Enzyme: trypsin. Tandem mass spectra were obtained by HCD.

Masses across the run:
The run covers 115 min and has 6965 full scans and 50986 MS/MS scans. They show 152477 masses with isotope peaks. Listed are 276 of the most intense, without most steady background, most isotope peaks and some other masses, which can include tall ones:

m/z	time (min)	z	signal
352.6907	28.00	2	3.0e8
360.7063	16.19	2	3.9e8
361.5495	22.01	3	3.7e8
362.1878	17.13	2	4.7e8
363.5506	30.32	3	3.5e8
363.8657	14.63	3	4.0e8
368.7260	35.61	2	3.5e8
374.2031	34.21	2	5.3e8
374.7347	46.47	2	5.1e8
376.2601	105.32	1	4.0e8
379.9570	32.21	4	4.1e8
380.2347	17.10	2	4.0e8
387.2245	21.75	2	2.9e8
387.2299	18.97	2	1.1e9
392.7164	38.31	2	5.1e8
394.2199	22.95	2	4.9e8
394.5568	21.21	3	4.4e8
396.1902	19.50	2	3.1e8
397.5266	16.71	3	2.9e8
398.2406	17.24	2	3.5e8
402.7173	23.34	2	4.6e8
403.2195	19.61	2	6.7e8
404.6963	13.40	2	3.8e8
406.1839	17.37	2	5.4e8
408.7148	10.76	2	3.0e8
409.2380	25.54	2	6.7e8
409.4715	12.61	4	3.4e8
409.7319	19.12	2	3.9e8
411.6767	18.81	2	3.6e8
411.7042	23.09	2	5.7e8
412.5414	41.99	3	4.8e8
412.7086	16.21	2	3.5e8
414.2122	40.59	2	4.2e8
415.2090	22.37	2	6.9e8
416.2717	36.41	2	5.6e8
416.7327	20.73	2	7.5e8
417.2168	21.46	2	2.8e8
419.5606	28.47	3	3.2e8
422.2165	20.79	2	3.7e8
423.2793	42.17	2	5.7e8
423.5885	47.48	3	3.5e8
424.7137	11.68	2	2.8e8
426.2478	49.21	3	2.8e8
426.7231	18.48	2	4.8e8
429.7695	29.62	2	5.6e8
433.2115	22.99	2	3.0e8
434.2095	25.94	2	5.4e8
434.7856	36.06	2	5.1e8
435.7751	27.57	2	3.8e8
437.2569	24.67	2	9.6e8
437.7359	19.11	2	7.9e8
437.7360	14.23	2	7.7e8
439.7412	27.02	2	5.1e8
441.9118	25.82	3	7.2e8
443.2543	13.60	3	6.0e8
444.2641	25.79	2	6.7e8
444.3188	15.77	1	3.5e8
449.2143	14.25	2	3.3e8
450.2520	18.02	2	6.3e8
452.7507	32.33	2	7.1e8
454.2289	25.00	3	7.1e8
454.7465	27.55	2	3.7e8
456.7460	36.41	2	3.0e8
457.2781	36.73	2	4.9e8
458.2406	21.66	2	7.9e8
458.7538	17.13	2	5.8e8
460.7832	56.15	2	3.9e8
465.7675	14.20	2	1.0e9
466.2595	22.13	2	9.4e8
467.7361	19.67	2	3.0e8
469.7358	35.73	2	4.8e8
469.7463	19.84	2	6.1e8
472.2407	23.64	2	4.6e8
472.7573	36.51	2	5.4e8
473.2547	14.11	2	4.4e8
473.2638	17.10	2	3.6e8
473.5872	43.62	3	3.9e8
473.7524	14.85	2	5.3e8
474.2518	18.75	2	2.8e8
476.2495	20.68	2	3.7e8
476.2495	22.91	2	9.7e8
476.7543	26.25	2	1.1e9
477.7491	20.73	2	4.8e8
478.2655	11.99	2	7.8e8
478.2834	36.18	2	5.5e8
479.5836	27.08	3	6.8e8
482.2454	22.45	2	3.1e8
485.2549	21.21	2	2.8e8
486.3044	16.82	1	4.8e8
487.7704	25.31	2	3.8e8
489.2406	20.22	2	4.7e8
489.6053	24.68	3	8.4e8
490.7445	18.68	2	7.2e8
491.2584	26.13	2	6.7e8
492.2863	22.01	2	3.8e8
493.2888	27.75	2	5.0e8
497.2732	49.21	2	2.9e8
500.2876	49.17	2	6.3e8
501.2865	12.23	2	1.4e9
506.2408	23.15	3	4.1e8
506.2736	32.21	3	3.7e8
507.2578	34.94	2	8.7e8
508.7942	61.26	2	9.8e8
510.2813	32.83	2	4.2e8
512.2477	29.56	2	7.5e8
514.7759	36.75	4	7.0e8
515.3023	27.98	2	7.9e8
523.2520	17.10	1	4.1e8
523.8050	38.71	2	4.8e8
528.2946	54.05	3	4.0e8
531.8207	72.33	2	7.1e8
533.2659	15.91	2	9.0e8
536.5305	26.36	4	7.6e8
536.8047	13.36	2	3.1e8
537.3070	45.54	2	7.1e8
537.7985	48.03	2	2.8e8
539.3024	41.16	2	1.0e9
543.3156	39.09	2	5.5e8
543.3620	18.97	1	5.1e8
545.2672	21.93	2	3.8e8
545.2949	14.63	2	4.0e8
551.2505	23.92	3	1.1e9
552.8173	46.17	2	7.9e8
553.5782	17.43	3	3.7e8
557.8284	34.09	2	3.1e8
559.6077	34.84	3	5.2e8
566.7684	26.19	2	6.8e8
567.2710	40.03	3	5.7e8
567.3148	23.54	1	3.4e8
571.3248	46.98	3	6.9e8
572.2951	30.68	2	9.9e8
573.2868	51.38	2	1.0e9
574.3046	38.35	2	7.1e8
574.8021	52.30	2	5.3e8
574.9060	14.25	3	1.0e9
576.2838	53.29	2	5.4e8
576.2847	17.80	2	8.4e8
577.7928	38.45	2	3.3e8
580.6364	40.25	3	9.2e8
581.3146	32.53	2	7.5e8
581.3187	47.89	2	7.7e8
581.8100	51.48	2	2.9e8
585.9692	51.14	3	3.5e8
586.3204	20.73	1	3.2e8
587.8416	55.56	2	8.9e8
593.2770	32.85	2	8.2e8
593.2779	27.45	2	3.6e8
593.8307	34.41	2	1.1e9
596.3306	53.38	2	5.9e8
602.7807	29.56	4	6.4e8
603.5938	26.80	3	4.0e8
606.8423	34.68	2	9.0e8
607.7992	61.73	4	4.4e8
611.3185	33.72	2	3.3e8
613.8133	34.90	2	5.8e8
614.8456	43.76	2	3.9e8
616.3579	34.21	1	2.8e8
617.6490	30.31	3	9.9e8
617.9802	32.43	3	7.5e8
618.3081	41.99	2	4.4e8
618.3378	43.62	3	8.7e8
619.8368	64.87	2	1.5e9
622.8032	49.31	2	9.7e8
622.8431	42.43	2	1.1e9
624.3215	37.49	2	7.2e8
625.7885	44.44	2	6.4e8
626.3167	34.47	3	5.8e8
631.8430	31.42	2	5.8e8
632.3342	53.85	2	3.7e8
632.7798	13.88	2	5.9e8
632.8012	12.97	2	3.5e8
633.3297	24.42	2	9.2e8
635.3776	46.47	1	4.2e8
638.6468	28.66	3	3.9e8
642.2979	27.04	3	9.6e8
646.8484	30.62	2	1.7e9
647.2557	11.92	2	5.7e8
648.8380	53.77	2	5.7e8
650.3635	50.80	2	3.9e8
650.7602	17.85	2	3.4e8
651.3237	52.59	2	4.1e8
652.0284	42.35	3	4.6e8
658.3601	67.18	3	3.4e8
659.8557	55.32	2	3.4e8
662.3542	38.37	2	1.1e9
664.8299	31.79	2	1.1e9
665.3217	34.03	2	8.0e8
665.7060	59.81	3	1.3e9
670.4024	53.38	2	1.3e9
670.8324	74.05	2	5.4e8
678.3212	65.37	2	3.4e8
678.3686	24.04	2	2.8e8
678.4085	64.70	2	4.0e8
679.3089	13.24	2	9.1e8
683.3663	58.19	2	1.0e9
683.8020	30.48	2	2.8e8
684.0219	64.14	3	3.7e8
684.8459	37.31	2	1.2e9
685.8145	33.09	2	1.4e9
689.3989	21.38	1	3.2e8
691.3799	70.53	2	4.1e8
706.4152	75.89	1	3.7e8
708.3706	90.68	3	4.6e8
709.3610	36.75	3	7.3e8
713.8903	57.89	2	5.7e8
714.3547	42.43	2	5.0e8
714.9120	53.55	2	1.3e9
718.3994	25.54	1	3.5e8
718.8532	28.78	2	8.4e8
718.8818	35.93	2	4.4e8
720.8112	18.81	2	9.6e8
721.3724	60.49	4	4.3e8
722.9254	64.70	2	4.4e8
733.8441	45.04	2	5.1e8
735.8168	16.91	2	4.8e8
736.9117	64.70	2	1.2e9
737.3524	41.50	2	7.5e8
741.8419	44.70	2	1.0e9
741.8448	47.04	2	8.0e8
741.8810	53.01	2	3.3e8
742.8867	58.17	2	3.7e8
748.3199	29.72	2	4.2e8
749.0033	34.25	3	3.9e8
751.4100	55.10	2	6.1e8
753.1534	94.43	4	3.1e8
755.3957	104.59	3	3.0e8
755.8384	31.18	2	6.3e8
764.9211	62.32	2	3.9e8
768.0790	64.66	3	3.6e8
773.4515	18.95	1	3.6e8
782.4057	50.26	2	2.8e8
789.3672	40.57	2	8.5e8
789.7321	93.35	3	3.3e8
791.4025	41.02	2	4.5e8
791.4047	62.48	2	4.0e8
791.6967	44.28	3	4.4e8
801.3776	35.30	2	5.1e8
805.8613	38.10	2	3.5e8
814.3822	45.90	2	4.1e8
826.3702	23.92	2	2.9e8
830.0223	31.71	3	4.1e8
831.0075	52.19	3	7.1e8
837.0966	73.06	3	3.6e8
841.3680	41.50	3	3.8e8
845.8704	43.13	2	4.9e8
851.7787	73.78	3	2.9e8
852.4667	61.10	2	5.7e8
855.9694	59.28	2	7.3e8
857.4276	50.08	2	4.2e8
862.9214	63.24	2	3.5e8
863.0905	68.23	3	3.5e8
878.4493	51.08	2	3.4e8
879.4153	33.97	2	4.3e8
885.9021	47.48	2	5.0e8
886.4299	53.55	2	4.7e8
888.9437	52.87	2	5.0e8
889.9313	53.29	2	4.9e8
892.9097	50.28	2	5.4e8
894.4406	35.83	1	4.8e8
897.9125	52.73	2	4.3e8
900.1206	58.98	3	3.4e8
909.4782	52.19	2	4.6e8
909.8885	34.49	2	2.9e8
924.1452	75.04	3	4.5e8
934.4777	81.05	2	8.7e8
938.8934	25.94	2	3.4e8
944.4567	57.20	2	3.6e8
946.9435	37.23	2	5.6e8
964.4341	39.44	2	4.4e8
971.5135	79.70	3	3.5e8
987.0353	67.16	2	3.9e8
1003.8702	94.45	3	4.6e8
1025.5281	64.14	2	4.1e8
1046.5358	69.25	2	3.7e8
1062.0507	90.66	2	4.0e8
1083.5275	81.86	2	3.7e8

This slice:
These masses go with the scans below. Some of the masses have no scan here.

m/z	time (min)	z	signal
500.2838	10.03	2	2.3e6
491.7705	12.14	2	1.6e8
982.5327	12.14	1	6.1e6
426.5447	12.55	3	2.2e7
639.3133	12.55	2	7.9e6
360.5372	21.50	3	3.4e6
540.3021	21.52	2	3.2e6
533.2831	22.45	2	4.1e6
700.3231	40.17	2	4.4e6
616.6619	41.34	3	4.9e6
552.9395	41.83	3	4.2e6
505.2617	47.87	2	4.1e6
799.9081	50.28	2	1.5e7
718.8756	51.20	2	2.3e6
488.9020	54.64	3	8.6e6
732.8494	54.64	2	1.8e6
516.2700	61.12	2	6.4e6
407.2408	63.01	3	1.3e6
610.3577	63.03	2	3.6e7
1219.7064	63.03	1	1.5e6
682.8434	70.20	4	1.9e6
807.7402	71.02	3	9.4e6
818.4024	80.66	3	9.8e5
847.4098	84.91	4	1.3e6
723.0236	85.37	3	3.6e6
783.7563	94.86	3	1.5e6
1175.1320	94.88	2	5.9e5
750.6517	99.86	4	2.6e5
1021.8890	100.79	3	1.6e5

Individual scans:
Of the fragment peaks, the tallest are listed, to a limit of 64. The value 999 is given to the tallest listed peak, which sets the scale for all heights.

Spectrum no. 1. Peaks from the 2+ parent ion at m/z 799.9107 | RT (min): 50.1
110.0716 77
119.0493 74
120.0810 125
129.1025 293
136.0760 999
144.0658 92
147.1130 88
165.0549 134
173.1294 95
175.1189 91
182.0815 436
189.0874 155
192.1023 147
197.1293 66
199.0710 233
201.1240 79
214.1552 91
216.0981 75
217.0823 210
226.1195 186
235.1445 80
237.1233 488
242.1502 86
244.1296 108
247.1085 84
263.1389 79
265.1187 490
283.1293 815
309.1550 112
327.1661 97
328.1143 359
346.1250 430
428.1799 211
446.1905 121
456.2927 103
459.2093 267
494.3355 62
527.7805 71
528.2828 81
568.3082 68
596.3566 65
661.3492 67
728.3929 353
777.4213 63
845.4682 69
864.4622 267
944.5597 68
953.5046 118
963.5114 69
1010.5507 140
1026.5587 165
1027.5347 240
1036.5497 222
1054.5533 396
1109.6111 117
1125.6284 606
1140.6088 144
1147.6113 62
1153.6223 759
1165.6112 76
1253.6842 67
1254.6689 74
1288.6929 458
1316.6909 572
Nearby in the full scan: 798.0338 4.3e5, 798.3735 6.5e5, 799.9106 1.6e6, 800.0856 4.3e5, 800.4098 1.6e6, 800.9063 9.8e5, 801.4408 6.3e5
Likeliest peptide: DTELIRPQTVYTY, very high, 99%
Labelled peaks: imm(Y) at 136.0760 | int. TV-CO at 173.1294 | y1 at 182.0815 | a2 at 189.0874 | b2-H2O at 199.0710 | int. TV at 201.1240 | b2 at 217.0823 | int. PQ at 226.1195 | int. VY-CO at 235.1445 | int. VY at 263.1389 | y2-H2O at 265.1187 | y2 at 283.1293 | int. PQT-H2O at 309.1550 | int. PQT at 327.1661 | b3-H2O at 328.1143 | b3 at 346.1250 | y3-H2O at 428.1799 | y3 at 446.1905 | b4 at 459.2093 | b9^2+ at 527.7805 | b9^2+ isotope at 528.2828 | b10-H2O^2+ at 568.3082 | b6 at 728.3929 | b8 at 953.5046 | a9 at 1026.5587 | b9-H2O at 1036.5497 | b9 at 1054.5533 | a10 at 1125.6284 | y9 at 1140.6088 | b10 at 1153.6223 | y10 at 1253.6842 | a11 at 1288.6929 | b11 at 1316.6909

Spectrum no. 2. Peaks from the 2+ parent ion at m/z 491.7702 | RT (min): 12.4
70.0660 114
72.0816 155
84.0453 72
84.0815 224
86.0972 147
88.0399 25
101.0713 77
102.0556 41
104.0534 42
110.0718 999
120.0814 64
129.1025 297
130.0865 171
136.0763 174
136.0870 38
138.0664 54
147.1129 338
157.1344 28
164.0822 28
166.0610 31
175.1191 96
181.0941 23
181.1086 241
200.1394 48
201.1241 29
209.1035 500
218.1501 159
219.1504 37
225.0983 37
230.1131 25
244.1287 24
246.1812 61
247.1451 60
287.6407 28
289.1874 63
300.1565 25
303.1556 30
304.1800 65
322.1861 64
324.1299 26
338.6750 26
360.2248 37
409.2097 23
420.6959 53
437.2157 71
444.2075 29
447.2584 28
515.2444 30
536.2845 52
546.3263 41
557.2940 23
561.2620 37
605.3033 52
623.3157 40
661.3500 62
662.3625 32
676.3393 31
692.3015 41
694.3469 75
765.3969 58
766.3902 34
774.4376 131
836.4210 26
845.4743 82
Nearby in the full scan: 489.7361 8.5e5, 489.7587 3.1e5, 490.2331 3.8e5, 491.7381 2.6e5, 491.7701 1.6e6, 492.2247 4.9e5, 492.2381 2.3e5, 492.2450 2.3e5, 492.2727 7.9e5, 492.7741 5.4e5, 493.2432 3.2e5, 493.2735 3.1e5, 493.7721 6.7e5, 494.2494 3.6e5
Likeliest peptide: HAIDVSAAAK, very high, 99%
Labelled peaks: imm(V) at 72.0816 | imm(K-NH3) at 84.0815 | imm(L/I) at 86.0972 | imm(D) at 88.0399 | imm(H) at 110.0718 | y1-H2O at 129.1025 | y1-NH3 at 130.0865 | y1 at 147.1129 | a2 at 181.1086 | y2-H2O at 200.1394 | y2-NH3 at 201.1241 | b2 at 209.1035 | y2 at 218.1501 | int. SAA at 230.1131 | y3 at 289.1874 | int. AID at 300.1565 | b6-H2O^2+ at 303.1556 | b3-H2O at 304.1800 | b3 at 322.1861 | b7-H2O^2+ at 338.6750 | y4 at 360.2248 | b4 at 437.2157 | y5 at 447.2584 | b5 at 536.2845 | y6 at 546.3263 | b6-H2O at 605.3033 | b6 at 623.3157 | y7 at 661.3500 | b7-H2O at 676.3393 | b7 at 694.3469 | b8 at 765.3969 | y8 at 774.4376 | b9 at 836.4210 | y9 at 845.4743

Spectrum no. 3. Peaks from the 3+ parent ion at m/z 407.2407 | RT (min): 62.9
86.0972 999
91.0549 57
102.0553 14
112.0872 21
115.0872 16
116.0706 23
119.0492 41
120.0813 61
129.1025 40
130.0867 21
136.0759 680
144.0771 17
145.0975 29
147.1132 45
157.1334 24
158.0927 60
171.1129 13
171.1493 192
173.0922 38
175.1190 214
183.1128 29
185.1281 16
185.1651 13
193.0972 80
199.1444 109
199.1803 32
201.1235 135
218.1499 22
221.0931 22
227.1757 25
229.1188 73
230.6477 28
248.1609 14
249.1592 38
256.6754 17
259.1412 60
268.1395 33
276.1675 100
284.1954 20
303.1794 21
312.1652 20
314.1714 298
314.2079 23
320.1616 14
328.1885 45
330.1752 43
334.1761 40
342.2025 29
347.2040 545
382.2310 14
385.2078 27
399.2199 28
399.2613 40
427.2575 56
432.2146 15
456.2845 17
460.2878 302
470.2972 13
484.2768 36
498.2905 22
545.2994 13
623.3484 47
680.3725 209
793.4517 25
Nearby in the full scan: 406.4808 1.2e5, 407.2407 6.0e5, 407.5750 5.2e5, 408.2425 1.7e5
Likeliest peptide: VVDLIGYIATR, very high, 99%
Labelled peaks: imm(L/I) at 86.0972 | imm(R-NH3) at 112.0872 | imm(Y) at 136.0759 | int. AT-CO at 145.0975 | int. IA-CO at 157.1334 | y1-NH3 at 158.0927 | int. IG at 171.1129 | a2 at 171.1493 | int. AT at 173.0922 | y1 at 175.1190 | int. IA at 185.1281 | int. GY-CO at 193.0972 | b2 at 199.1444 | int. LI-CO at 199.1803 | int. DL-CO at 201.1235 | int. GY at 221.0931 | int. LI at 227.1757 | int. DL at 229.1188 | y4^2+ at 230.6477 | y2-NH3 at 259.1412 | y2 at 276.1675 | int. LIG at 284.1954 | b3 at 314.1714 | int. VDL at 328.1885 | y3-NH3 at 330.1752 | int. IGY at 334.1761 | int. DLI at 342.2025 | y3 at 347.2040 | a4 at 399.2613 | b4 at 427.2575 | y4 at 460.2878 | y5 at 623.3484 | y6 at 680.3725 | y7 at 793.4517

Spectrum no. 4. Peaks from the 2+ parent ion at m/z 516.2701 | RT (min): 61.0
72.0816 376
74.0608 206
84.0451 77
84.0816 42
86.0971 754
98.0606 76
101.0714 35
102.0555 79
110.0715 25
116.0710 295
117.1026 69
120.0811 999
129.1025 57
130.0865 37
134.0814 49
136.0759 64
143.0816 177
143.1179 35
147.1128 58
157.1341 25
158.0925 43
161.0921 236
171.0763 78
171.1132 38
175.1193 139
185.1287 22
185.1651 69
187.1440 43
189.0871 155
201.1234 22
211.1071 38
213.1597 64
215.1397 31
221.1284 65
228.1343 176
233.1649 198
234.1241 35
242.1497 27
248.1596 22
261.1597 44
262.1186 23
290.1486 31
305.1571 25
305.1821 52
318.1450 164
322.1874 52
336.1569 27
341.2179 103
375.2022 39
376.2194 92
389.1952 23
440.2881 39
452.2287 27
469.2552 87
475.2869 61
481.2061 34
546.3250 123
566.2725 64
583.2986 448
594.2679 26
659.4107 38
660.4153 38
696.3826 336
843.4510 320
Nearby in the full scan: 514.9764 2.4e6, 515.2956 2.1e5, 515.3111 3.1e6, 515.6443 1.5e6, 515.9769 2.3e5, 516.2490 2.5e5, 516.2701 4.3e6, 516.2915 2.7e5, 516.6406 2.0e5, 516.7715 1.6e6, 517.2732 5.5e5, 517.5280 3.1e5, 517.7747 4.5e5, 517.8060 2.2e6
Likeliest peptide: STFINFFR, very high, 99%
Labelled peaks: imm(T) at 74.0608 | imm(L/I) at 86.0971 | imm(F) at 120.0811 | y1-NH3 at 158.0925 | a2 at 161.0921 | b2-H2O at 171.0763 | y1 at 175.1193 | b2 at 189.0871 | int. FI-CO at 233.1649 | int. NF-CO at 234.1241 | int. FI at 261.1597 | int. NF at 262.1186 | y2-NH3 at 305.1571 | b3-H2O at 318.1450 | y2 at 322.1874 | b3 at 336.1569 | int. FIN at 375.2022 | y3-NH3 at 452.2287 | y3 at 469.2552 | y4-NH3 at 566.2725 | y4 at 583.2986 | y5 at 696.3826 | y6 at 843.4510
Likely co-fragmented peptide: VQLVIETTLAVAGTK/3 at m/z 514.98, with y1 at 147.1128 | b2 at 228.1343 | y2 at 248.1596 | y3 at 305.1821 | b3 at 341.2179 | y4 at 376.2194 | b4 at 440.2881 | y5 at 475.2869 | y6 at 546.3250 | y7 at 659.4107

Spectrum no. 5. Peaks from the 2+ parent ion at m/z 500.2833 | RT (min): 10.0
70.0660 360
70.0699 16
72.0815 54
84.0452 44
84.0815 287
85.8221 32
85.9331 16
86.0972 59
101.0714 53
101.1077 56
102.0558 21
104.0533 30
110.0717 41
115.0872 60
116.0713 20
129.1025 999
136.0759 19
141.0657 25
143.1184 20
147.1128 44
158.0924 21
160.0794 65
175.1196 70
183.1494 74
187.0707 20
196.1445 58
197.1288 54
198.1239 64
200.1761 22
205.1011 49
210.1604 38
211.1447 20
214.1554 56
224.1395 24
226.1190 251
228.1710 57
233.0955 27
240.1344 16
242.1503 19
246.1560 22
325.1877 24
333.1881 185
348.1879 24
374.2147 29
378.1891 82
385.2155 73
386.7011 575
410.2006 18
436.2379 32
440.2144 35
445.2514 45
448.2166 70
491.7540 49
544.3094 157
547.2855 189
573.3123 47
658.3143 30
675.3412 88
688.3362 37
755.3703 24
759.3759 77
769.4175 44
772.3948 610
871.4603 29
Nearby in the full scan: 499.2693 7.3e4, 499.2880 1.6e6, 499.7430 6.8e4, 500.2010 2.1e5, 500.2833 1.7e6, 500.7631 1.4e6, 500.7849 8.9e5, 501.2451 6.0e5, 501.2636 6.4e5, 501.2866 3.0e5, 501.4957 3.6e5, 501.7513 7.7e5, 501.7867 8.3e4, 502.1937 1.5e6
Likeliest peptide: KVPQVDGTR, very high, 99%
Labelled peaks: imm(P) at 70.0660 | imm(V) at 72.0815 | imm(Q-NH3) at 84.0452 | imm(K-NH3) at 84.0815 | imm(Q) at 101.0714 | a1 at 101.1077 | y1-NH3 at 158.0924 | y1 at 175.1196 | int. VP at 197.1288 | int. PQ-CO at 198.1239 | a2 at 200.1761 | b2-H2O at 210.1604 | b2-NH3 at 211.1447 | int. PQ at 226.1190 | b2 at 228.1710 | b6-H2O^2+ at 325.1877 | y3 at 333.1881 | y7-NH3^2+ at 378.1891 | y7^2+ at 386.7011 | y8^2+ at 436.2379 | int. PQVD at 440.2144 | y4 at 448.2166 | y5 at 547.2855 | y6-NH3 at 658.3143 | y6 at 675.3412 | y7-NH3 at 755.3703 | y7 at 772.3948 | y8 at 871.4603

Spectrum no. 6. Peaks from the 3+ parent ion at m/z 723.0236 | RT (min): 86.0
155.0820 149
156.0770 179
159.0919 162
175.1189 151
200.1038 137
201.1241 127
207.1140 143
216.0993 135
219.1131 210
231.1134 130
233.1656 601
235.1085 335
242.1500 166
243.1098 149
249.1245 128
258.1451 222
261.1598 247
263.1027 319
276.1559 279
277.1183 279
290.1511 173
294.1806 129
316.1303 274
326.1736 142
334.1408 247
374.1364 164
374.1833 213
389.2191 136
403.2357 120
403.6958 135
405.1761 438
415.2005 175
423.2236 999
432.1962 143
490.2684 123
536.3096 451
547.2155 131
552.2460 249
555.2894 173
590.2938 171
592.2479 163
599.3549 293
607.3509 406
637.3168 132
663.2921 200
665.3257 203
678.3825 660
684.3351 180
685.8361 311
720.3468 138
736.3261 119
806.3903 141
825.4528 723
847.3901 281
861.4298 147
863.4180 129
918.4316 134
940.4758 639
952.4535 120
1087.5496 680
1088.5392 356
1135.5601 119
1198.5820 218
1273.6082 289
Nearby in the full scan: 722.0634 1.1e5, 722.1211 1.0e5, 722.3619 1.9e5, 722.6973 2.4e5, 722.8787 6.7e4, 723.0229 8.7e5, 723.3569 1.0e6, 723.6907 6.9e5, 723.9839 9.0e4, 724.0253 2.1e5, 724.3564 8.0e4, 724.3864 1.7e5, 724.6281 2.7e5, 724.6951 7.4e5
Likeliest peptide: FLQNSFSGAQFDFAAIFEK, very high, 99%
Labelled peaks: int. AQ at 200.1038 | int. SF-CO at 207.1140 | int. SGA at 216.0993 | int. FA at 219.1131 | a2 at 233.1656 | int. SF at 235.1085 | int. LQ at 242.1500 | int. QN at 243.1098 | int. FE-CO at 249.1245 | y2-H2O at 258.1451 | b2 at 261.1598 | int. FD at 263.1027 | y2 at 276.1559 | int. FE at 277.1183 | int. FAA at 290.1511 | int. DFA at 334.1408 | b3 at 389.2191 | int. FAAI at 403.2357 | int. DFAA at 405.1761 | y3 at 423.2236 | y4 at 536.3096 | b5 at 590.2938 | y5 at 607.3509 | y6 at 678.3825 | b7-H2O at 806.3903 | y7 at 825.4528 | y8 at 940.4758 | b9 at 952.4535 | y9 at 1087.5496 | y10-NH3 at 1198.5820

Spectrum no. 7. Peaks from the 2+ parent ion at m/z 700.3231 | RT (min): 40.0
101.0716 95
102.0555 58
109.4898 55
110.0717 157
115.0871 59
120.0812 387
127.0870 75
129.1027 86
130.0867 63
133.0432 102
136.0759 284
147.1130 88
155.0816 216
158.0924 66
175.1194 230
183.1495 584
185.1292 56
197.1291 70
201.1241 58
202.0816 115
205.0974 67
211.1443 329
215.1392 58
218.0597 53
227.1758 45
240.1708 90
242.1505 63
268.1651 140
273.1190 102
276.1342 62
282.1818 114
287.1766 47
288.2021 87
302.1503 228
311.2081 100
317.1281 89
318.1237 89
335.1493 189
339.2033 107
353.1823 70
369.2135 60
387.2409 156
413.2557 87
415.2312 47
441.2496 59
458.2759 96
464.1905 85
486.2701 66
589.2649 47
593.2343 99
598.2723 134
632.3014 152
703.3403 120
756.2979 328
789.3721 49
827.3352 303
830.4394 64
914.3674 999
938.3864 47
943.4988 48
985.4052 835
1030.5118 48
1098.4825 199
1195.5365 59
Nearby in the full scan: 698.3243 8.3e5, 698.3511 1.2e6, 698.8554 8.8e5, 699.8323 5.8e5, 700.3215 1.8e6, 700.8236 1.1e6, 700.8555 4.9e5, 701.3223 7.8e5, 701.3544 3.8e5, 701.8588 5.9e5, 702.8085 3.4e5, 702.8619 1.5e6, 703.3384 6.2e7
Likeliest peptide: FGPLASAYEEC[+57.0215]R, very high, 99%
Labelled peaks: imm(E) at 102.0555 | imm(F) at 120.0812 | int. GP-CO at 127.0870 | imm(C(cam)) at 133.0432 | imm(Y) at 136.0759 | int. GP at 155.0816 | y1-NH3 at 158.0924 | y1 at 175.1194 | int. PL-CO at 183.1495 | int. LA at 185.1292 | b2 at 205.0974 | int. PL at 211.1443 | int. GPL at 268.1651 | int. PLA at 282.1818 | b3 at 302.1503 | y2-NH3 at 318.1237 | y2 at 335.1493 | int. GPLA at 339.2033 | int. PLAS at 369.2135 | a4 at 387.2409 | b4 at 415.2312 | a5 at 458.2759 | y3 at 464.1905 | b5 at 486.2701 | y10-H2O^2+ at 589.2649 | y4 at 593.2343 | y10^2+ at 598.2723 | y5 at 756.2979 | y6 at 827.3352 | y7 at 914.3674 | y8 at 985.4052 | y9 at 1098.4825 | y10 at 1195.5365

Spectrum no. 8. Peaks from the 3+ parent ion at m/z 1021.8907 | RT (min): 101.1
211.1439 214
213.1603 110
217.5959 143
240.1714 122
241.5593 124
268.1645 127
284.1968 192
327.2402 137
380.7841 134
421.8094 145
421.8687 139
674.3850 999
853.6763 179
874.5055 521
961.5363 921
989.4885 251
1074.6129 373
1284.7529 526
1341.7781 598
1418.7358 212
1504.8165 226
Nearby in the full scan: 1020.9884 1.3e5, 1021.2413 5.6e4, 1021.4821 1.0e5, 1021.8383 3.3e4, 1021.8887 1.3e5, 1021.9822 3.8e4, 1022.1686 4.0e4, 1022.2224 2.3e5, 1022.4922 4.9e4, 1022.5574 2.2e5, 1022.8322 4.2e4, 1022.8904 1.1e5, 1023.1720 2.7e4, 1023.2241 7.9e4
Likeliest peptide: LVAAPLFELYDNAAAYGPLISSLPTTLSR, high, 90%
Labelled peaks: int. PL at 211.1439 | b2 at 213.1603 | int. GPL at 268.1645 | b3 at 284.1968 | y6 at 674.3850 | y8 at 874.5055 | y9 at 961.5363 | y10 at 1074.6129 | y12 at 1284.7529 | y13 at 1341.7781

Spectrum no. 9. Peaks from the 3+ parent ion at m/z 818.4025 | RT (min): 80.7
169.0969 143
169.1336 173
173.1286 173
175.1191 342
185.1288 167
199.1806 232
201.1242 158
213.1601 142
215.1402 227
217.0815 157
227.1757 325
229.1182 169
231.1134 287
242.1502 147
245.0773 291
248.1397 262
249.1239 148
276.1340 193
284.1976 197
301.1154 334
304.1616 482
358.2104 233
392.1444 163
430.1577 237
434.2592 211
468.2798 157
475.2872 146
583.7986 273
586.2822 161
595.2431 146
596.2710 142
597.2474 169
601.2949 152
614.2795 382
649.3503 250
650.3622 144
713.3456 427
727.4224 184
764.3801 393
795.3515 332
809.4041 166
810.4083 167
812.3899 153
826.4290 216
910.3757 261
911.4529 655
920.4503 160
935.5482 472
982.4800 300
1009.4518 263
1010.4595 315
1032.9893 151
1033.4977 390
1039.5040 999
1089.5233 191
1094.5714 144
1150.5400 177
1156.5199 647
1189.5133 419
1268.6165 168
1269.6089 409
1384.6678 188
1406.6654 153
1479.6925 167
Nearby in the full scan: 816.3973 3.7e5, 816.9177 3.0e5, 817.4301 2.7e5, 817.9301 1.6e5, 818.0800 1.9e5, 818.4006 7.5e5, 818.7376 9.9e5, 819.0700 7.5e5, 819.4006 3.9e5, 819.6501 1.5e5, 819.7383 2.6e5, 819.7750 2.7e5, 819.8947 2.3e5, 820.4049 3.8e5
Likeliest peptide: NGEEIAVLLMDTQGAFDSQSTVK, very high, 99%
Labelled peaks: int. GAF at 276.1340 | int. IAV at 284.1976 | b3 at 301.1154 | b4 at 430.1577 | y4 at 434.2592 | a6 at 586.2822 | b6-H2O at 596.2710 | b6-NH3 at 597.2474 | b6 at 614.2795 | y6 at 649.3503 | b7 at 713.3456 | y7 at 764.3801 | b8-NH3 at 809.4041 | b8-NH3 isotope at 810.4083 | precursor-H2O^3+ at 812.3899 | b8 at 826.4290 | y8 at 911.4529 | y17^2+ at 920.4503 | y9 at 982.4800 | y10 at 1039.5040 | y11-NH3 at 1150.5400 | y12 at 1268.6165 | b12-NH3 at 1269.6089

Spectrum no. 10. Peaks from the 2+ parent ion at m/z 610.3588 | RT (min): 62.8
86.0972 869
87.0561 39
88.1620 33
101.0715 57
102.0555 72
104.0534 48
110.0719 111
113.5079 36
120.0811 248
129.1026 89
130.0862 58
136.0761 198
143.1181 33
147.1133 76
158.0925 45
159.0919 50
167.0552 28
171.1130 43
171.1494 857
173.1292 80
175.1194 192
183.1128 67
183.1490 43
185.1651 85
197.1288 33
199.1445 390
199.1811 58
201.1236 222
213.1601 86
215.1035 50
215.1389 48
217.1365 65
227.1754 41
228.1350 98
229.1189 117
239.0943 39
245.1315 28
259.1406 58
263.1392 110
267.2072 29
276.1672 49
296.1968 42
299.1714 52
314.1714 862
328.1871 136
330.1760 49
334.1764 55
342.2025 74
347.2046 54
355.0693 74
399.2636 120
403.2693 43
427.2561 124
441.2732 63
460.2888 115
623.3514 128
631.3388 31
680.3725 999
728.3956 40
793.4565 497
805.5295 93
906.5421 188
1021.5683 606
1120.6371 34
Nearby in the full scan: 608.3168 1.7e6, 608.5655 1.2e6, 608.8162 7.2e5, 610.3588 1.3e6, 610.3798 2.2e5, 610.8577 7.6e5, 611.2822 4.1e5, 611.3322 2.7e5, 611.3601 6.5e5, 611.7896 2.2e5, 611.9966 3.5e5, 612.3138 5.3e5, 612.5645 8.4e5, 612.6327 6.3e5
The same neutral mass as scan 3, at another charge and at about the same time. Recurring here: that scan's b4, y1, y2, y3, y4, y5, y6 and y7.
Likeliest peptide: VVDLIGYIATR, very high, 99%
Labelled peaks: imm(L/I) at 86.0972 | imm(Y) at 136.0761 | int. IG-CO at 143.1181 | y1-NH3 at 158.0925 | int. IG at 171.1130 | a2 at 171.1494 | y1 at 175.1194 | b2 at 199.1445 | int. LI-CO at 199.1811 | int. DL-CO at 201.1236 | int. VD at 215.1035 | int. LI at 227.1754 | int. DL at 229.1189 | y2-NH3 at 259.1406 | y2 at 276.1672 | b3 at 314.1714 | int. VDL at 328.1871 | y3-NH3 at 330.1760 | int. IGY at 334.1764 | int. DLI at 342.2025 | y3 at 347.2046 | a4 at 399.2636 | b4 at 427.2561 | int. VDLI at 441.2732 | y4 at 460.2888 | y5 at 623.3514 | y6 at 680.3725 | y7 at 793.4565 | y8 at 906.5421 | y9 at 1021.5683 | y10 at 1120.6371

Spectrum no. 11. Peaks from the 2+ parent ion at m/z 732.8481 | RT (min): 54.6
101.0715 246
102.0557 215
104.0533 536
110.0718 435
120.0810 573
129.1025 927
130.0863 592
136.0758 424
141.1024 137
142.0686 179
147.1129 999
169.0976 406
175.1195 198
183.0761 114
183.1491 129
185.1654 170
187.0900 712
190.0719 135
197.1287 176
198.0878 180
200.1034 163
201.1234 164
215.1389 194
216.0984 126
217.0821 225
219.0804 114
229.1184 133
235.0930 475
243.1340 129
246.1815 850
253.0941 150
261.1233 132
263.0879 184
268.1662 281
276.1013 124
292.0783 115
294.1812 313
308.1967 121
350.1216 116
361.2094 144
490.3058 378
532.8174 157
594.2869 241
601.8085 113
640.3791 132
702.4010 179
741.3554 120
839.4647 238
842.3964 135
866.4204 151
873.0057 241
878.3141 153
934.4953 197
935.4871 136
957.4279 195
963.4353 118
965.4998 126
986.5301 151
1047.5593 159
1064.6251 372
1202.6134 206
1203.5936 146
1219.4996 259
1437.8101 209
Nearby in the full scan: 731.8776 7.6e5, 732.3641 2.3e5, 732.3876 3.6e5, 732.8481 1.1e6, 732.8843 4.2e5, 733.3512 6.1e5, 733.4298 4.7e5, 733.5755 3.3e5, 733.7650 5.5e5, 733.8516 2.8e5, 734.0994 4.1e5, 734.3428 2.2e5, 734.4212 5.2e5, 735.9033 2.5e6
Likeliest peptide: MMSEFHDLLDVK, very high, 99%
Labelled peaks: imm(E) at 102.0557 | imm(M) at 104.0533 | imm(H) at 110.0718 | imm(F) at 120.0810 | y1-H2O at 129.1025 | y1-NH3 at 130.0863 | y1 at 147.1129 | a2 at 235.0930 | y2 at 246.1815 | b2 at 263.0879 | b3 at 350.1216 | y3 at 361.2094 | y10^2+ at 601.8085 | y6 at 702.4010 | y7 at 839.4647 | b7 at 878.3141 | y8 at 986.5301 | y10 at 1202.6134 | b10 at 1219.4996

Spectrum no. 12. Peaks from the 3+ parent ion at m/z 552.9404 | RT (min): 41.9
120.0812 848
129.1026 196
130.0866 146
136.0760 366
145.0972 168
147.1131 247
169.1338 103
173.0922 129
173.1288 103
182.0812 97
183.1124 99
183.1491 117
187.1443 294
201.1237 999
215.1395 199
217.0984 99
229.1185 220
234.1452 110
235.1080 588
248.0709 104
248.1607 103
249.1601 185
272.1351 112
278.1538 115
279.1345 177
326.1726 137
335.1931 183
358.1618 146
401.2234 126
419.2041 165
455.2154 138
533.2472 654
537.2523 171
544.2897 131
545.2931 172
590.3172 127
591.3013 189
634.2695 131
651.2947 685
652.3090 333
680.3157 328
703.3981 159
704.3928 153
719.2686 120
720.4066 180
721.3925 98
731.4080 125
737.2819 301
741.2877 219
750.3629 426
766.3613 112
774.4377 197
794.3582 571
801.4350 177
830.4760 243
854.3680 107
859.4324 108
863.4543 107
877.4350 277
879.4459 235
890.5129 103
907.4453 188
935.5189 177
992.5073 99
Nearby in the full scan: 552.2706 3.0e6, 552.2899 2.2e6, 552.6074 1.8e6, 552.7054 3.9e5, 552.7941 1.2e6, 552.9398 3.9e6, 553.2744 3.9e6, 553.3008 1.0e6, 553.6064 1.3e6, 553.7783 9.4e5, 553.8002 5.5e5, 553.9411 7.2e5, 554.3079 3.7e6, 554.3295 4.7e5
Likeliest peptide: RDFNFNLVNSDSTK, very high, 99%
Labelled peaks: imm(F) at 120.0812 | y1-H2O at 129.1026 | y1-NH3 at 130.0866 | y1 at 147.1131 | y4-NH3^2+ at 217.0984 | y2 at 248.1607 | b2 at 272.1351 | y3 at 335.1931 | b3 at 419.2041 | b4 at 533.2472 | y5 at 537.2523 | y6-NH3 at 634.2695 | y6 at 651.2947 | b5 at 680.3157 | y7 at 750.3629 | a6 at 766.3613 | b6 at 794.3582 | y8 at 863.4543 | a7 at 879.4459 | b7 at 907.4453

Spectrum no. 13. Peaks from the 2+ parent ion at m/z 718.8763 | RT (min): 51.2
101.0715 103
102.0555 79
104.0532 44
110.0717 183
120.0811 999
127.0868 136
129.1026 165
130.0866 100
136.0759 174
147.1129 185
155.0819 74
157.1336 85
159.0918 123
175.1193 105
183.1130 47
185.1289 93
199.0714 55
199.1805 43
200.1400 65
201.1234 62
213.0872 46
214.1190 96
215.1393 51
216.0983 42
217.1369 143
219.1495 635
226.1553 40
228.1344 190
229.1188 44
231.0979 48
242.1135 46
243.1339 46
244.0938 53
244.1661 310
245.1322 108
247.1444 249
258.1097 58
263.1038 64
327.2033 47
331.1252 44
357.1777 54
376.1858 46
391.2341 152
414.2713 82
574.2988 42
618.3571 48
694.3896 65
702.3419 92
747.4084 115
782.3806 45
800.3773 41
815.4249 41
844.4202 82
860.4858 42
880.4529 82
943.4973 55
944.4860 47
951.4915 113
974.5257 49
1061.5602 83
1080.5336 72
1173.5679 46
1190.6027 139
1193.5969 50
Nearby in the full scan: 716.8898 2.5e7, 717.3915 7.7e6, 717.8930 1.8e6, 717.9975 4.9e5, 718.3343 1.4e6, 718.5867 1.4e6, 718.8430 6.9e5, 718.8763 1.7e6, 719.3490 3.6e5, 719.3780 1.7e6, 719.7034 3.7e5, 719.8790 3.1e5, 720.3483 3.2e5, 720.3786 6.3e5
Likeliest peptide: FVESNIEQVFPK, very high, 99%
Labelled peaks: imm(Q) at 101.0715 | imm(E) at 102.0555 | imm(F) at 120.0811 | y1-H2O at 129.1026 | y1-NH3 at 130.0866 | y1 at 147.1129 | int. NI-CO at 200.1400 | int. VE-CO at 201.1234 | int. IE-CO at 215.1393 | a2 at 219.1495 | y2-H2O at 226.1553 | int. NI at 228.1344 | int. VE at 229.1188 | int. IE at 243.1339 | y2 at 244.1661 | b2 at 247.1444 | int. EQ at 258.1097 | int. ESN at 331.1252 | int. NIE at 357.1777 | b3 at 376.1858 | y3 at 391.2341 | y5 at 618.3571 | y6 at 747.4084 | y7 at 860.4858 | y8 at 974.5257 | y9 at 1061.5602 | y10-NH3 at 1173.5679 | y10 at 1190.6027 | b10 at 1193.5969

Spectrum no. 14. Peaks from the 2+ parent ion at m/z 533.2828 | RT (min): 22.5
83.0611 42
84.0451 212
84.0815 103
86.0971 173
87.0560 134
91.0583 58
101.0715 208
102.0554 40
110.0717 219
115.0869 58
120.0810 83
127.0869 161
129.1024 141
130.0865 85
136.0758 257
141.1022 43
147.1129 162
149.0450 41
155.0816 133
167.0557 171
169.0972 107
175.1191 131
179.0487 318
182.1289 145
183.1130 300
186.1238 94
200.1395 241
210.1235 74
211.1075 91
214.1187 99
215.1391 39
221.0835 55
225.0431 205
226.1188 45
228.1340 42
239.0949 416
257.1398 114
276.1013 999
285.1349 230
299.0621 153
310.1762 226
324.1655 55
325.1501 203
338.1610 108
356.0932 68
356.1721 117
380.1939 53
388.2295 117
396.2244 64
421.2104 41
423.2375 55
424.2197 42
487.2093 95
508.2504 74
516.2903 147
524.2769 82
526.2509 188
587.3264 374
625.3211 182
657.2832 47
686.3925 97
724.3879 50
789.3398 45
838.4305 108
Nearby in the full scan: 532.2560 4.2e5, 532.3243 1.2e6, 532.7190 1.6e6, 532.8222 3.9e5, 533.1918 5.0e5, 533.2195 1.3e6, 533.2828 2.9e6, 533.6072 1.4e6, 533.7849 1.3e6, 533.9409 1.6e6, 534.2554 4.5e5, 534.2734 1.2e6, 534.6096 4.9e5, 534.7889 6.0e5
Likeliest peptide: QVNVVSEYK, very high, 99%
Labelled peaks: imm(E-H2O) at 84.0451 | imm(K-NH3) at 84.0815 | imm(N) at 87.0560 | a1 at 101.0715 | imm(E) at 102.0554 | y1-H2O at 129.1024 | y1-NH3 at 130.0865 | imm(Y) at 136.0758 | y1 at 147.1129 | a2 at 200.1395 | b2-H2O at 210.1235 | b2-NH3 at 211.1075 | b2 at 228.1340 | y2 at 310.1762 | b3-H2O at 324.1655 | b3-NH3 at 325.1501 | y3-H2O at 421.2104 | b4-H2O at 423.2375 | b4-NH3 at 424.2197 | precursor-H2O^2+ at 524.2769 | y4 at 526.2509 | y5 at 625.3211 | y6 at 724.3879 | y7 at 838.4305

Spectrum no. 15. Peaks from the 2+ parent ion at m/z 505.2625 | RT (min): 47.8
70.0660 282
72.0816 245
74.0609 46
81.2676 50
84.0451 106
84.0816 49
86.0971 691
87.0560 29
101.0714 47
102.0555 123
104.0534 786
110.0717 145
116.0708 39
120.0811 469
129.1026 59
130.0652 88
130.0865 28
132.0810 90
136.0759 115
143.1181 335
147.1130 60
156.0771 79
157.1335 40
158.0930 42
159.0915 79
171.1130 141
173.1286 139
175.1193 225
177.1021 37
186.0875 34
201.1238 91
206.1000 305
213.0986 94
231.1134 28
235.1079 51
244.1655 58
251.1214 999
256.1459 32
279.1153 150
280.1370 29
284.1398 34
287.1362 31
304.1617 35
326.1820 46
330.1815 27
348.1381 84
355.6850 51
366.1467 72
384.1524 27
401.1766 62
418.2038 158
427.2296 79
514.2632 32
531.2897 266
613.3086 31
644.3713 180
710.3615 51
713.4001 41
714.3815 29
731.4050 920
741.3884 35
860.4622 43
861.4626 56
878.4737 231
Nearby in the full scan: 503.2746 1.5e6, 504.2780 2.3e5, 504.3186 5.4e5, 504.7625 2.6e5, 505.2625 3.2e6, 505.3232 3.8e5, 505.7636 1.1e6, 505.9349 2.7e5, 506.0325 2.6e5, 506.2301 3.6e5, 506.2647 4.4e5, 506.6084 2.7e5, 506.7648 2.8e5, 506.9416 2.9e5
Likeliest peptide: MFSLLNER, very high, 99%
Labelled peaks: imm(E-H2O) at 84.0451 | imm(L/I) at 86.0971 | imm(N) at 87.0560 | imm(E) at 102.0555 | imm(M) at 104.0534 | imm(F) at 120.0811 | y1-NH3 at 158.0930 | int. SL-CO at 173.1286 | y1 at 175.1193 | int. SL at 201.1238 | int. FS at 235.1079 | a2 at 251.1214 | b2 at 279.1153 | y2-NH3 at 287.1362 | y2 at 304.1617 | b3-H2O at 348.1381 | b3 at 366.1467 | y3-NH3 at 401.1766 | y3 at 418.2038 | y4-NH3 at 514.2632 | y4 at 531.2897 | y5 at 644.3713 | y6-H2O at 713.4001 | y6-NH3 at 714.3815 | y6 at 731.4050 | y7-H2O at 860.4622 | y7 at 878.4737

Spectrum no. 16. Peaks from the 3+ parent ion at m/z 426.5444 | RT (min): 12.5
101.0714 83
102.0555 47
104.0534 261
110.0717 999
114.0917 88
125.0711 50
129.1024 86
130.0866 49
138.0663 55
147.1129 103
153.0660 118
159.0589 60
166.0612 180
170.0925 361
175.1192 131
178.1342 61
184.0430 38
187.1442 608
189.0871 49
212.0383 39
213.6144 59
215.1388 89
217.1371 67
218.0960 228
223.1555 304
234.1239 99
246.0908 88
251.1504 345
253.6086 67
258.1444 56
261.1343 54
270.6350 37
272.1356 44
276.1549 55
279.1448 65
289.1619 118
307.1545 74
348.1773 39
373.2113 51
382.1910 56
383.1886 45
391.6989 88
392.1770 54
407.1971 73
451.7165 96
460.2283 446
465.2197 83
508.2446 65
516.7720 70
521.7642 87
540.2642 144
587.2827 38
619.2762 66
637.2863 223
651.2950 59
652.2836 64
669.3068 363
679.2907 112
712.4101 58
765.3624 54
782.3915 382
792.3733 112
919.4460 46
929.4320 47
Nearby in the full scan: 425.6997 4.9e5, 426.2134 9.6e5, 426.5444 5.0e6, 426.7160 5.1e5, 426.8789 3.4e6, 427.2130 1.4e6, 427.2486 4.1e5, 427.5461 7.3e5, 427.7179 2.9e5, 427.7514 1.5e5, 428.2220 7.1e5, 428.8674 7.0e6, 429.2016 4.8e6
Likeliest peptide: NMIHIENHNR, very high, 99%
Labelled peaks: imm(E) at 102.0555 | imm(M) at 104.0534 | imm(H) at 110.0717 | y1 at 175.1192 | y3^2+ at 213.6144 | a2 at 218.0960 | int. IH-CO at 223.1555 | b2 at 246.0908 | int. IH at 251.1504 | y4^2+ at 270.6350 | y2-NH3 at 272.1356 | y2 at 289.1619 | y7^3+ at 307.1545 | int. MIH at 382.1910 | y6-NH3^2+ at 383.1886 | y6^2+ at 391.6989 | y7-NH3^2+ at 451.7165 | y7^2+ at 460.2283 | y8^2+ at 516.7720 | y4 at 540.2642 | y5-H2O at 651.2950 | y5-NH3 at 652.2836 | y5 at 669.3068 | y6-NH3 at 765.3624 | y6 at 782.3915 | y7 at 919.4460

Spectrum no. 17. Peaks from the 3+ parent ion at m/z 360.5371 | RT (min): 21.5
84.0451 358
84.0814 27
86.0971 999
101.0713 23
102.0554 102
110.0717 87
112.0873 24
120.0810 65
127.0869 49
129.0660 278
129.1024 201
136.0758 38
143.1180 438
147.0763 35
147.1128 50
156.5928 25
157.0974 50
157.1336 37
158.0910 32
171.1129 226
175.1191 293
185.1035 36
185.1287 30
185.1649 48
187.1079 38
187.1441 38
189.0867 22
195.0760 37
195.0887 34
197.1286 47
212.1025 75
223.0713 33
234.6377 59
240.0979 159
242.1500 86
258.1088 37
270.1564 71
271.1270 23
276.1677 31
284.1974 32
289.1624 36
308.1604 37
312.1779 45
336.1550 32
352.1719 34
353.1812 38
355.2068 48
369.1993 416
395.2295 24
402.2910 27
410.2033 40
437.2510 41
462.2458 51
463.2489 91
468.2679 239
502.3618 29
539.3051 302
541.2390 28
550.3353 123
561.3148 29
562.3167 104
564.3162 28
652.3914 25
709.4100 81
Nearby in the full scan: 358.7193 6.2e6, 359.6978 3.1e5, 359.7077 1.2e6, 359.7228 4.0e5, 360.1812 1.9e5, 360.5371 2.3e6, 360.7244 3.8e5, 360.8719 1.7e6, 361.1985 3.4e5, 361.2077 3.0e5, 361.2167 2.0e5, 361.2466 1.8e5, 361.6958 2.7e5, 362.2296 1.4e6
Likeliest peptide: EQLGLAVGHR, very high, 99%
Labelled peaks: imm(E-H2O) at 84.0451 | imm(L/I) at 86.0971 | imm(Q) at 101.0713 | a1 at 102.0554 | imm(H) at 110.0717 | imm(R-NH3) at 112.0873 | int. VG-CO at 129.1024 | int. LG-CO at 143.1180 | y2^2+ at 156.5928 | int. VG at 157.0974 | int. LA-CO at 157.1336 | y1-NH3 at 158.0910 | int. LG at 171.1129 | y1 at 175.1191 | y3^2+ at 185.1035 | int. LA at 185.1287 | int. GH at 195.0887 | y4^2+ at 234.6377 | b2-H2O at 240.0979 | int. QL at 242.1500 | b2 at 258.1088 | y5^2+ at 270.1564 | int. LGL at 284.1974 | y2 at 312.1779 | y3-NH3 at 352.1719 | b3-H2O at 353.1812 | y7^2+ at 355.2068 | y3 at 369.1993 | b4-H2O at 410.2033 | y4 at 468.2679 | y5 at 539.3051 | y6 at 652.3914 | y7 at 709.4100

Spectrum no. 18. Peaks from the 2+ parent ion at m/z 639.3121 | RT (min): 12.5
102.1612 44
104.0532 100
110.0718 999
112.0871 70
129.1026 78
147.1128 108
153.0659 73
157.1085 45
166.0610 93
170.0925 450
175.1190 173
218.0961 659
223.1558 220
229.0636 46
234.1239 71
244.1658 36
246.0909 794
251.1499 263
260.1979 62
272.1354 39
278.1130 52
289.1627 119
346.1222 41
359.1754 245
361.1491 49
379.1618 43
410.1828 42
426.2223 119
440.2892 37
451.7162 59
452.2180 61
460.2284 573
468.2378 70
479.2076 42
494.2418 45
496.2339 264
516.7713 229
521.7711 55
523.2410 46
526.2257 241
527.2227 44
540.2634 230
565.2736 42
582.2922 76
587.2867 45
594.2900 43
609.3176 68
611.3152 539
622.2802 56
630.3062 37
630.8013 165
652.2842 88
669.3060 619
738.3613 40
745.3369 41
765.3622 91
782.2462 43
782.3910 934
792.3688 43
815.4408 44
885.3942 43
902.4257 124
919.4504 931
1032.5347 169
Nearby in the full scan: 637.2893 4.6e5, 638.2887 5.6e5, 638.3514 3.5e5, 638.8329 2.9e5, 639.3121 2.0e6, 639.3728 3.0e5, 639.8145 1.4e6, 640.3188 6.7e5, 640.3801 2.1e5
The same neutral mass as scan 16, at another charge and at about the same time. Recurring here: scan 16's y1, y2, y4, y5, y6, y7, y7^2+ and y8^2+.
Likeliest peptide: NMIHIENHNR, very high, 99%
Labelled peaks: imm(M) at 104.0532 | imm(H) at 110.0718 | imm(R-NH3) at 112.0871 | y1-H2O at 157.1085 | y1 at 175.1190 | a2 at 218.0961 | int. IH-CO at 223.1558 | b2-NH3 at 229.0636 | b2 at 246.0909 | int. IH at 251.1499 | y2-NH3 at 272.1354 | y2 at 289.1627 | b3 at 359.1754 | y3 at 426.2223 | y7-NH3^2+ at 451.7162 | y7-NH3^2+ isotope at 452.2180 | y7^2+ at 460.2284 | a4 at 468.2378 | b4-NH3 at 479.2076 | b4 at 496.2339 | y8^2+ at 516.7713 | y4-NH3 at 523.2410 | y4 at 540.2634 | y9^2+ at 582.2922 | b5 at 609.3176 | precursor-H2O^2+ at 630.3062 | precursor-NH3^2+ at 630.8013 | y5-NH3 at 652.2842 | y5 at 669.3060 | b6 at 738.3613 | y6-NH3 at 765.3622 | y6 at 782.3910 | y7-NH3 at 902.4257 | y7 at 919.4504 | y8 at 1032.5347

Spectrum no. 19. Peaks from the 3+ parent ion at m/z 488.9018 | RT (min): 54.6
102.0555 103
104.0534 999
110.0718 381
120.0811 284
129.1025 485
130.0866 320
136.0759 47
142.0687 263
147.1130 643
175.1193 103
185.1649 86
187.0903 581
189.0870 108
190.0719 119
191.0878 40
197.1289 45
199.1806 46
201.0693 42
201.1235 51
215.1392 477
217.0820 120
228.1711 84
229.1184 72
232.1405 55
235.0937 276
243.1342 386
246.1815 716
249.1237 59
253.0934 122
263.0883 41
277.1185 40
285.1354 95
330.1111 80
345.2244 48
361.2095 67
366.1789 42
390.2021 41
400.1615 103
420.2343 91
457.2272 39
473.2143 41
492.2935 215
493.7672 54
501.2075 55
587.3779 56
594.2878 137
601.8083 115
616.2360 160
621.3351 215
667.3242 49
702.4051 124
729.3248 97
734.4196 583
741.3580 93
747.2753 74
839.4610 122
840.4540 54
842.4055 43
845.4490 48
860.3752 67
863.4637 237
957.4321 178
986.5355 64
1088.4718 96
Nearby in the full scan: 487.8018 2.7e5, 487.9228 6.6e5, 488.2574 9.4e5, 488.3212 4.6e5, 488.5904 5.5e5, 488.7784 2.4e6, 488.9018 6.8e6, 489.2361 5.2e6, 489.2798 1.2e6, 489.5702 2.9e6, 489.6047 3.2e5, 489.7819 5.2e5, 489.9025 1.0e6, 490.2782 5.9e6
The same neutral mass as scan 11, at another charge and at about the same time. Recurring here: scan 11's b2, y1, y2, y3, y6, y7, y8 and y10^2+.
Likeliest peptide: MMSEFHDLLDVK, very high, 99%
Labelled peaks: imm(E) at 102.0555 | imm(M) at 104.0534 | imm(H) at 110.0718 | imm(F) at 120.0811 | y1-H2O at 129.1025 | y1-NH3 at 130.0866 | y1 at 147.1130 | int. SE-CO at 189.0870 | int. DL-CO at 201.1235 | int. SE at 217.0820 | y2-H2O at 228.1711 | int. DL at 229.1184 | a2 at 235.0937 | y2 at 246.1815 | int. EF-CO at 249.1237 | int. HD at 253.0934 | b2 at 263.0883 | int. EF at 277.1185 | int. FH at 285.1354 | y3 at 361.2095 | int. HDL at 366.1789 | int. FHD at 400.1615 | y7^2+ at 420.2343 | int. DLLD at 457.2272 | y8^2+ at 493.7672 | int. SEFH at 501.2075 | y5 at 587.3779 | y10^2+ at 601.8083 | y11^2+ at 667.3242 | y6 at 702.4051 | y7 at 839.4610 | y8 at 986.5355
Likely co-fragmented peptide: IELEFLGR/2 at m/z 488.78, with y1 at 175.1193 | y2 at 232.1405 | b2 at 243.1342 | y3 at 345.2244 | y4 at 492.2935 | y5 at 621.3351 | y6 at 734.4196 | y7 at 863.4637

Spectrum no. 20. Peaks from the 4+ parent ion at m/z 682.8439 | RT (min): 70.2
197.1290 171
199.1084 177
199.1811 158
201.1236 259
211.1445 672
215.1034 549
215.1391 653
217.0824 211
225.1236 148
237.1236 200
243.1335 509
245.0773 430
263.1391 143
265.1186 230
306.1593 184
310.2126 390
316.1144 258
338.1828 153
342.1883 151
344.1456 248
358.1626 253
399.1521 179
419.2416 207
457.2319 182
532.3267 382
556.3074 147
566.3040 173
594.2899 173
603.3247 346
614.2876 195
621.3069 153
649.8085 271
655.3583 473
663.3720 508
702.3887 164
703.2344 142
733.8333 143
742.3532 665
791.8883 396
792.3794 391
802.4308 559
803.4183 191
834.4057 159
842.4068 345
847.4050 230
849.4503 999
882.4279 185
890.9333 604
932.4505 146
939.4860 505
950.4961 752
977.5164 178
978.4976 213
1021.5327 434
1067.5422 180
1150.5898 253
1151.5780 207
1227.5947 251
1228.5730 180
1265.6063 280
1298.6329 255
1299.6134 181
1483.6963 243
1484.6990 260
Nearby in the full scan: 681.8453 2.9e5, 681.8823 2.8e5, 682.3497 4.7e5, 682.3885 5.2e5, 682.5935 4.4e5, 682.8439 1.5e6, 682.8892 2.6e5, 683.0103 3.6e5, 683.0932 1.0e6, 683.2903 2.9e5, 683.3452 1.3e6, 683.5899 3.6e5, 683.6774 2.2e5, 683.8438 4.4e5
Likeliest peptide: ELMPIVYTPTVGQAC[+57.0215]QHFGFIYR isolated at M+1, very high, 99%
Labelled peaks: a2 at 215.1391 | b2-H2O at 225.1236 | b2 at 243.1335 | int. PIV at 310.2126 | y2 at 338.1828 | int. LMP at 342.1883 | b5-H2O at 566.3040 | y15^3+ at 594.2899 | y9^2+ at 614.2876 | y10^2+ at 649.8085 | y5 at 655.3583 | y12-NH3^2+ at 733.8333 | y12^2+ at 742.3532 | y13^2+ at 791.8883 | y6 at 802.4308 | y14^2+ at 842.4068 | y15-NH3^2+ at 882.4279 | y15^2+ at 890.9333 | y16-H2O^2+ at 932.4505 | y7 at 939.4860 | y8 at 1067.5422 | y9 at 1227.5947 | y10 at 1298.6329 | y12 at 1483.6963 | y12 isotope at 1484.6990

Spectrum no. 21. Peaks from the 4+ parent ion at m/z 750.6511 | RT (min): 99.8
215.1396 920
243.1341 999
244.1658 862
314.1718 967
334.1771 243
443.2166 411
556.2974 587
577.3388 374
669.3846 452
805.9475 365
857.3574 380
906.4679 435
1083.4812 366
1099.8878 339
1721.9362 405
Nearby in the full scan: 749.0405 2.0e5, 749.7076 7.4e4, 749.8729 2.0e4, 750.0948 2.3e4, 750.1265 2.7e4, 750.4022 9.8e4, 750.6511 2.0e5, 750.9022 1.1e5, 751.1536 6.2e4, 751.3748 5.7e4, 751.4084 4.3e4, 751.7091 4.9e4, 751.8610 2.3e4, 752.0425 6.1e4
Likeliest peptide: IEAIEILLTDWIHQAAFQNNTIGYPK isolated at M+1, high, 90%
Labelled peaks: a2 at 215.1396 | b2 at 243.1341 | y2 at 244.1658 | b3 at 314.1718 | int. IGY at 334.1771 | int. EAIE at 443.2166 | b5 at 556.2974 | y5 at 577.3388 | b6 at 669.3846 | y8 at 906.4679

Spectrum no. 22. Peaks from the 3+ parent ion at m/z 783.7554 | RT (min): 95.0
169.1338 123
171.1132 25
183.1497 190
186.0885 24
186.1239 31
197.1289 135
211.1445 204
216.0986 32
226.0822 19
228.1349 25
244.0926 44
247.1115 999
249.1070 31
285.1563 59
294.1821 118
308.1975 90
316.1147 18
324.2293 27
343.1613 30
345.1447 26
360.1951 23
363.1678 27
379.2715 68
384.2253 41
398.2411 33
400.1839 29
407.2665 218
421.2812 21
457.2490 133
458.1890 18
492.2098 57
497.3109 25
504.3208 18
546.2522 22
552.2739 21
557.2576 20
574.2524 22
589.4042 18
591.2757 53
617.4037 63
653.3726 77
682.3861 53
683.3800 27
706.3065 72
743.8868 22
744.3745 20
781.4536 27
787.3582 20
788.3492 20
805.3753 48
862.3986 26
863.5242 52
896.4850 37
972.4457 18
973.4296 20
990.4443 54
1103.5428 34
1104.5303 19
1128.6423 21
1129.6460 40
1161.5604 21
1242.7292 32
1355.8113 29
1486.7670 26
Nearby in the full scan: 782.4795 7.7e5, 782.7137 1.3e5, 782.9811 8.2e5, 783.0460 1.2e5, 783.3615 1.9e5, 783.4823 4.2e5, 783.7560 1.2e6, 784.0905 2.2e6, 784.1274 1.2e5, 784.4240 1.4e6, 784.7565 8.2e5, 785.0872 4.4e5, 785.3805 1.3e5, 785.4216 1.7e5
Likeliest peptide: FTNEVDVGQIGINVPIPVPLPM, very high, 99%
Labelled peaks: int. VP-CO at 169.1338 | int. IG at 171.1132 | int. PI-CO at 183.1497 | int. GQ at 186.0885 | int. VP at 197.1289 | int. PI at 211.1445 | int. TN at 216.0986 | int. NE-H2O at 226.0822 | int. IN at 228.1349 | int. NE at 244.0926 | y2 at 247.1115 | int. VGQ at 285.1563 | int. PVP at 294.1821 | int. PIP at 308.1975 | int. NEV at 343.1613 | y3 at 360.1951 | b3 at 363.1678 | int. GINV at 384.2253 | int. VGQI at 398.2411 | int. DVGQ at 400.1839 | int. VPIP at 407.2665 | y4 at 457.2490 | int. NEVD at 458.1890 | b4 at 492.2098 | int. PIPVP at 504.3208 | b5-NH3 at 574.2524 | b5 at 591.2757 | int. PIPVPL at 617.4037 | y6 at 653.3726 | b6 at 706.3065 | b7-H2O at 787.3582 | b7-NH3 at 788.3492 | b7 at 805.3753 | b8 at 862.3986 | b9-H2O at 972.4457 | b9-NH3 at 973.4296 | b9 at 990.4443 | b10 at 1103.5428 | b14 at 1486.7670

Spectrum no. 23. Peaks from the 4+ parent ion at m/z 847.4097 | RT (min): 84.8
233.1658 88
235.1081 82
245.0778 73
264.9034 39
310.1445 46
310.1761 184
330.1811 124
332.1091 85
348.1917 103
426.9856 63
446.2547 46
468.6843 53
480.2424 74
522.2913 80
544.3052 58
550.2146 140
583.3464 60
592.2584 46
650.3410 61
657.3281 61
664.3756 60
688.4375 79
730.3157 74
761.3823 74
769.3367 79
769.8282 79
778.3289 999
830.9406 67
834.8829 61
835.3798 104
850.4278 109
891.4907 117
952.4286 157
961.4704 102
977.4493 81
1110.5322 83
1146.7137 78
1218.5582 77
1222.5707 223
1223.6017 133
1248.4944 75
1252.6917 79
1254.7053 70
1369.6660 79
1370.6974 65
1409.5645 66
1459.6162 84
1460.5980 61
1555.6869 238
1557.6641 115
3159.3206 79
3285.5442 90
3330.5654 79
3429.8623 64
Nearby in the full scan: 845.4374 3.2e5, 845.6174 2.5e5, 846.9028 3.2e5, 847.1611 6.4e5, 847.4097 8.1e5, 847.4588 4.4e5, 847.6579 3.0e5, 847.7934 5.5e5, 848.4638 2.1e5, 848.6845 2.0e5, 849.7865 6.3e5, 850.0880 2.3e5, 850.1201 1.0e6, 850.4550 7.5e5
Likeliest peptide: LPPDVAANISDEFISFLPPC[+57.0215]HNSENYFYK isolated at M+2, high, 90%
Labelled peaks: int. SF at 235.1081 | int. DE at 245.0778 | y2 at 310.1761 | int. FIS-H2O at 330.1811 | int. SDE at 332.1091 | int. FIS at 348.1917 | int. PPDVA at 480.2424 | b5 at 522.2913 | y9-H2O^2+ at 592.2584 | b7 at 664.3756 | b8-NH3 at 761.3823 | y12-H2O^2+ at 769.3367 | y12-NH3^2+ at 769.8282 | y12^2+ at 778.3289 | y13^2+ at 834.8829 | y13^2+ isotope at 835.3798 | b9 at 891.4907 | b12 at 1222.5707 | b13 at 1369.6660 | y12 at 1555.6869

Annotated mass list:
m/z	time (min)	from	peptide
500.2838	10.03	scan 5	KVPQVDGTR
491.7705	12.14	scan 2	HAIDVSAAAK
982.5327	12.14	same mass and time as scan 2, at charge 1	HAIDVSAAAK
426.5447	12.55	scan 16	NMIHIENHNR
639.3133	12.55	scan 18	NMIHIENHNR
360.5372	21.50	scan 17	EQLGLAVGHR
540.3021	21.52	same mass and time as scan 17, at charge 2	EQLGLAVGHR
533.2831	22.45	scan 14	QVNVVSEYK
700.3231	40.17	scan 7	FGPLASAYEEC[+57.0215]R
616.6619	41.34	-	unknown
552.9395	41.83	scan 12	RDFNFNLVNSDSTK
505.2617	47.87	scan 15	MFSLLNER
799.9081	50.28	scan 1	DTELIRPQTVYTY
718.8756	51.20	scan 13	FVESNIEQVFPK
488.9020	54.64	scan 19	MMSEFHDLLDVK
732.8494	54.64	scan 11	MMSEFHDLLDVK
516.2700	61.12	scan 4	STFINFFR
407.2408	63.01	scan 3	VVDLIGYIATR
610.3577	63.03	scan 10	VVDLIGYIATR
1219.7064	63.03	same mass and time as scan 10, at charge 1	VVDLIGYIATR
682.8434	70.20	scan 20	ELMPIVYTPTVGQAC[+57.0215]QHFGFIYR isolated at M+1
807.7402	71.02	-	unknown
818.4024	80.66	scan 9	NGEEIAVLLMDTQGAFDSQSTVK
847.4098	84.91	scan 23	LPPDVAANISDEFISFLPPC[+57.0215]HNSENYFYK isolated at M+2
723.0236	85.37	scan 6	FLQNSFSGAQFDFAAIFEK
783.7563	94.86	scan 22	FTNEVDVGQIGINVPIPVPLPM
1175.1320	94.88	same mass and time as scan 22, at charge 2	FTNEVDVGQIGINVPIPVPLPM
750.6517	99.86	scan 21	IEAIEILLTDWIHQAAFQNNTIGYPK isolated at M+1
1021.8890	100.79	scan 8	LVAAPLFELYDNAAAYGPLISSLPTTLSR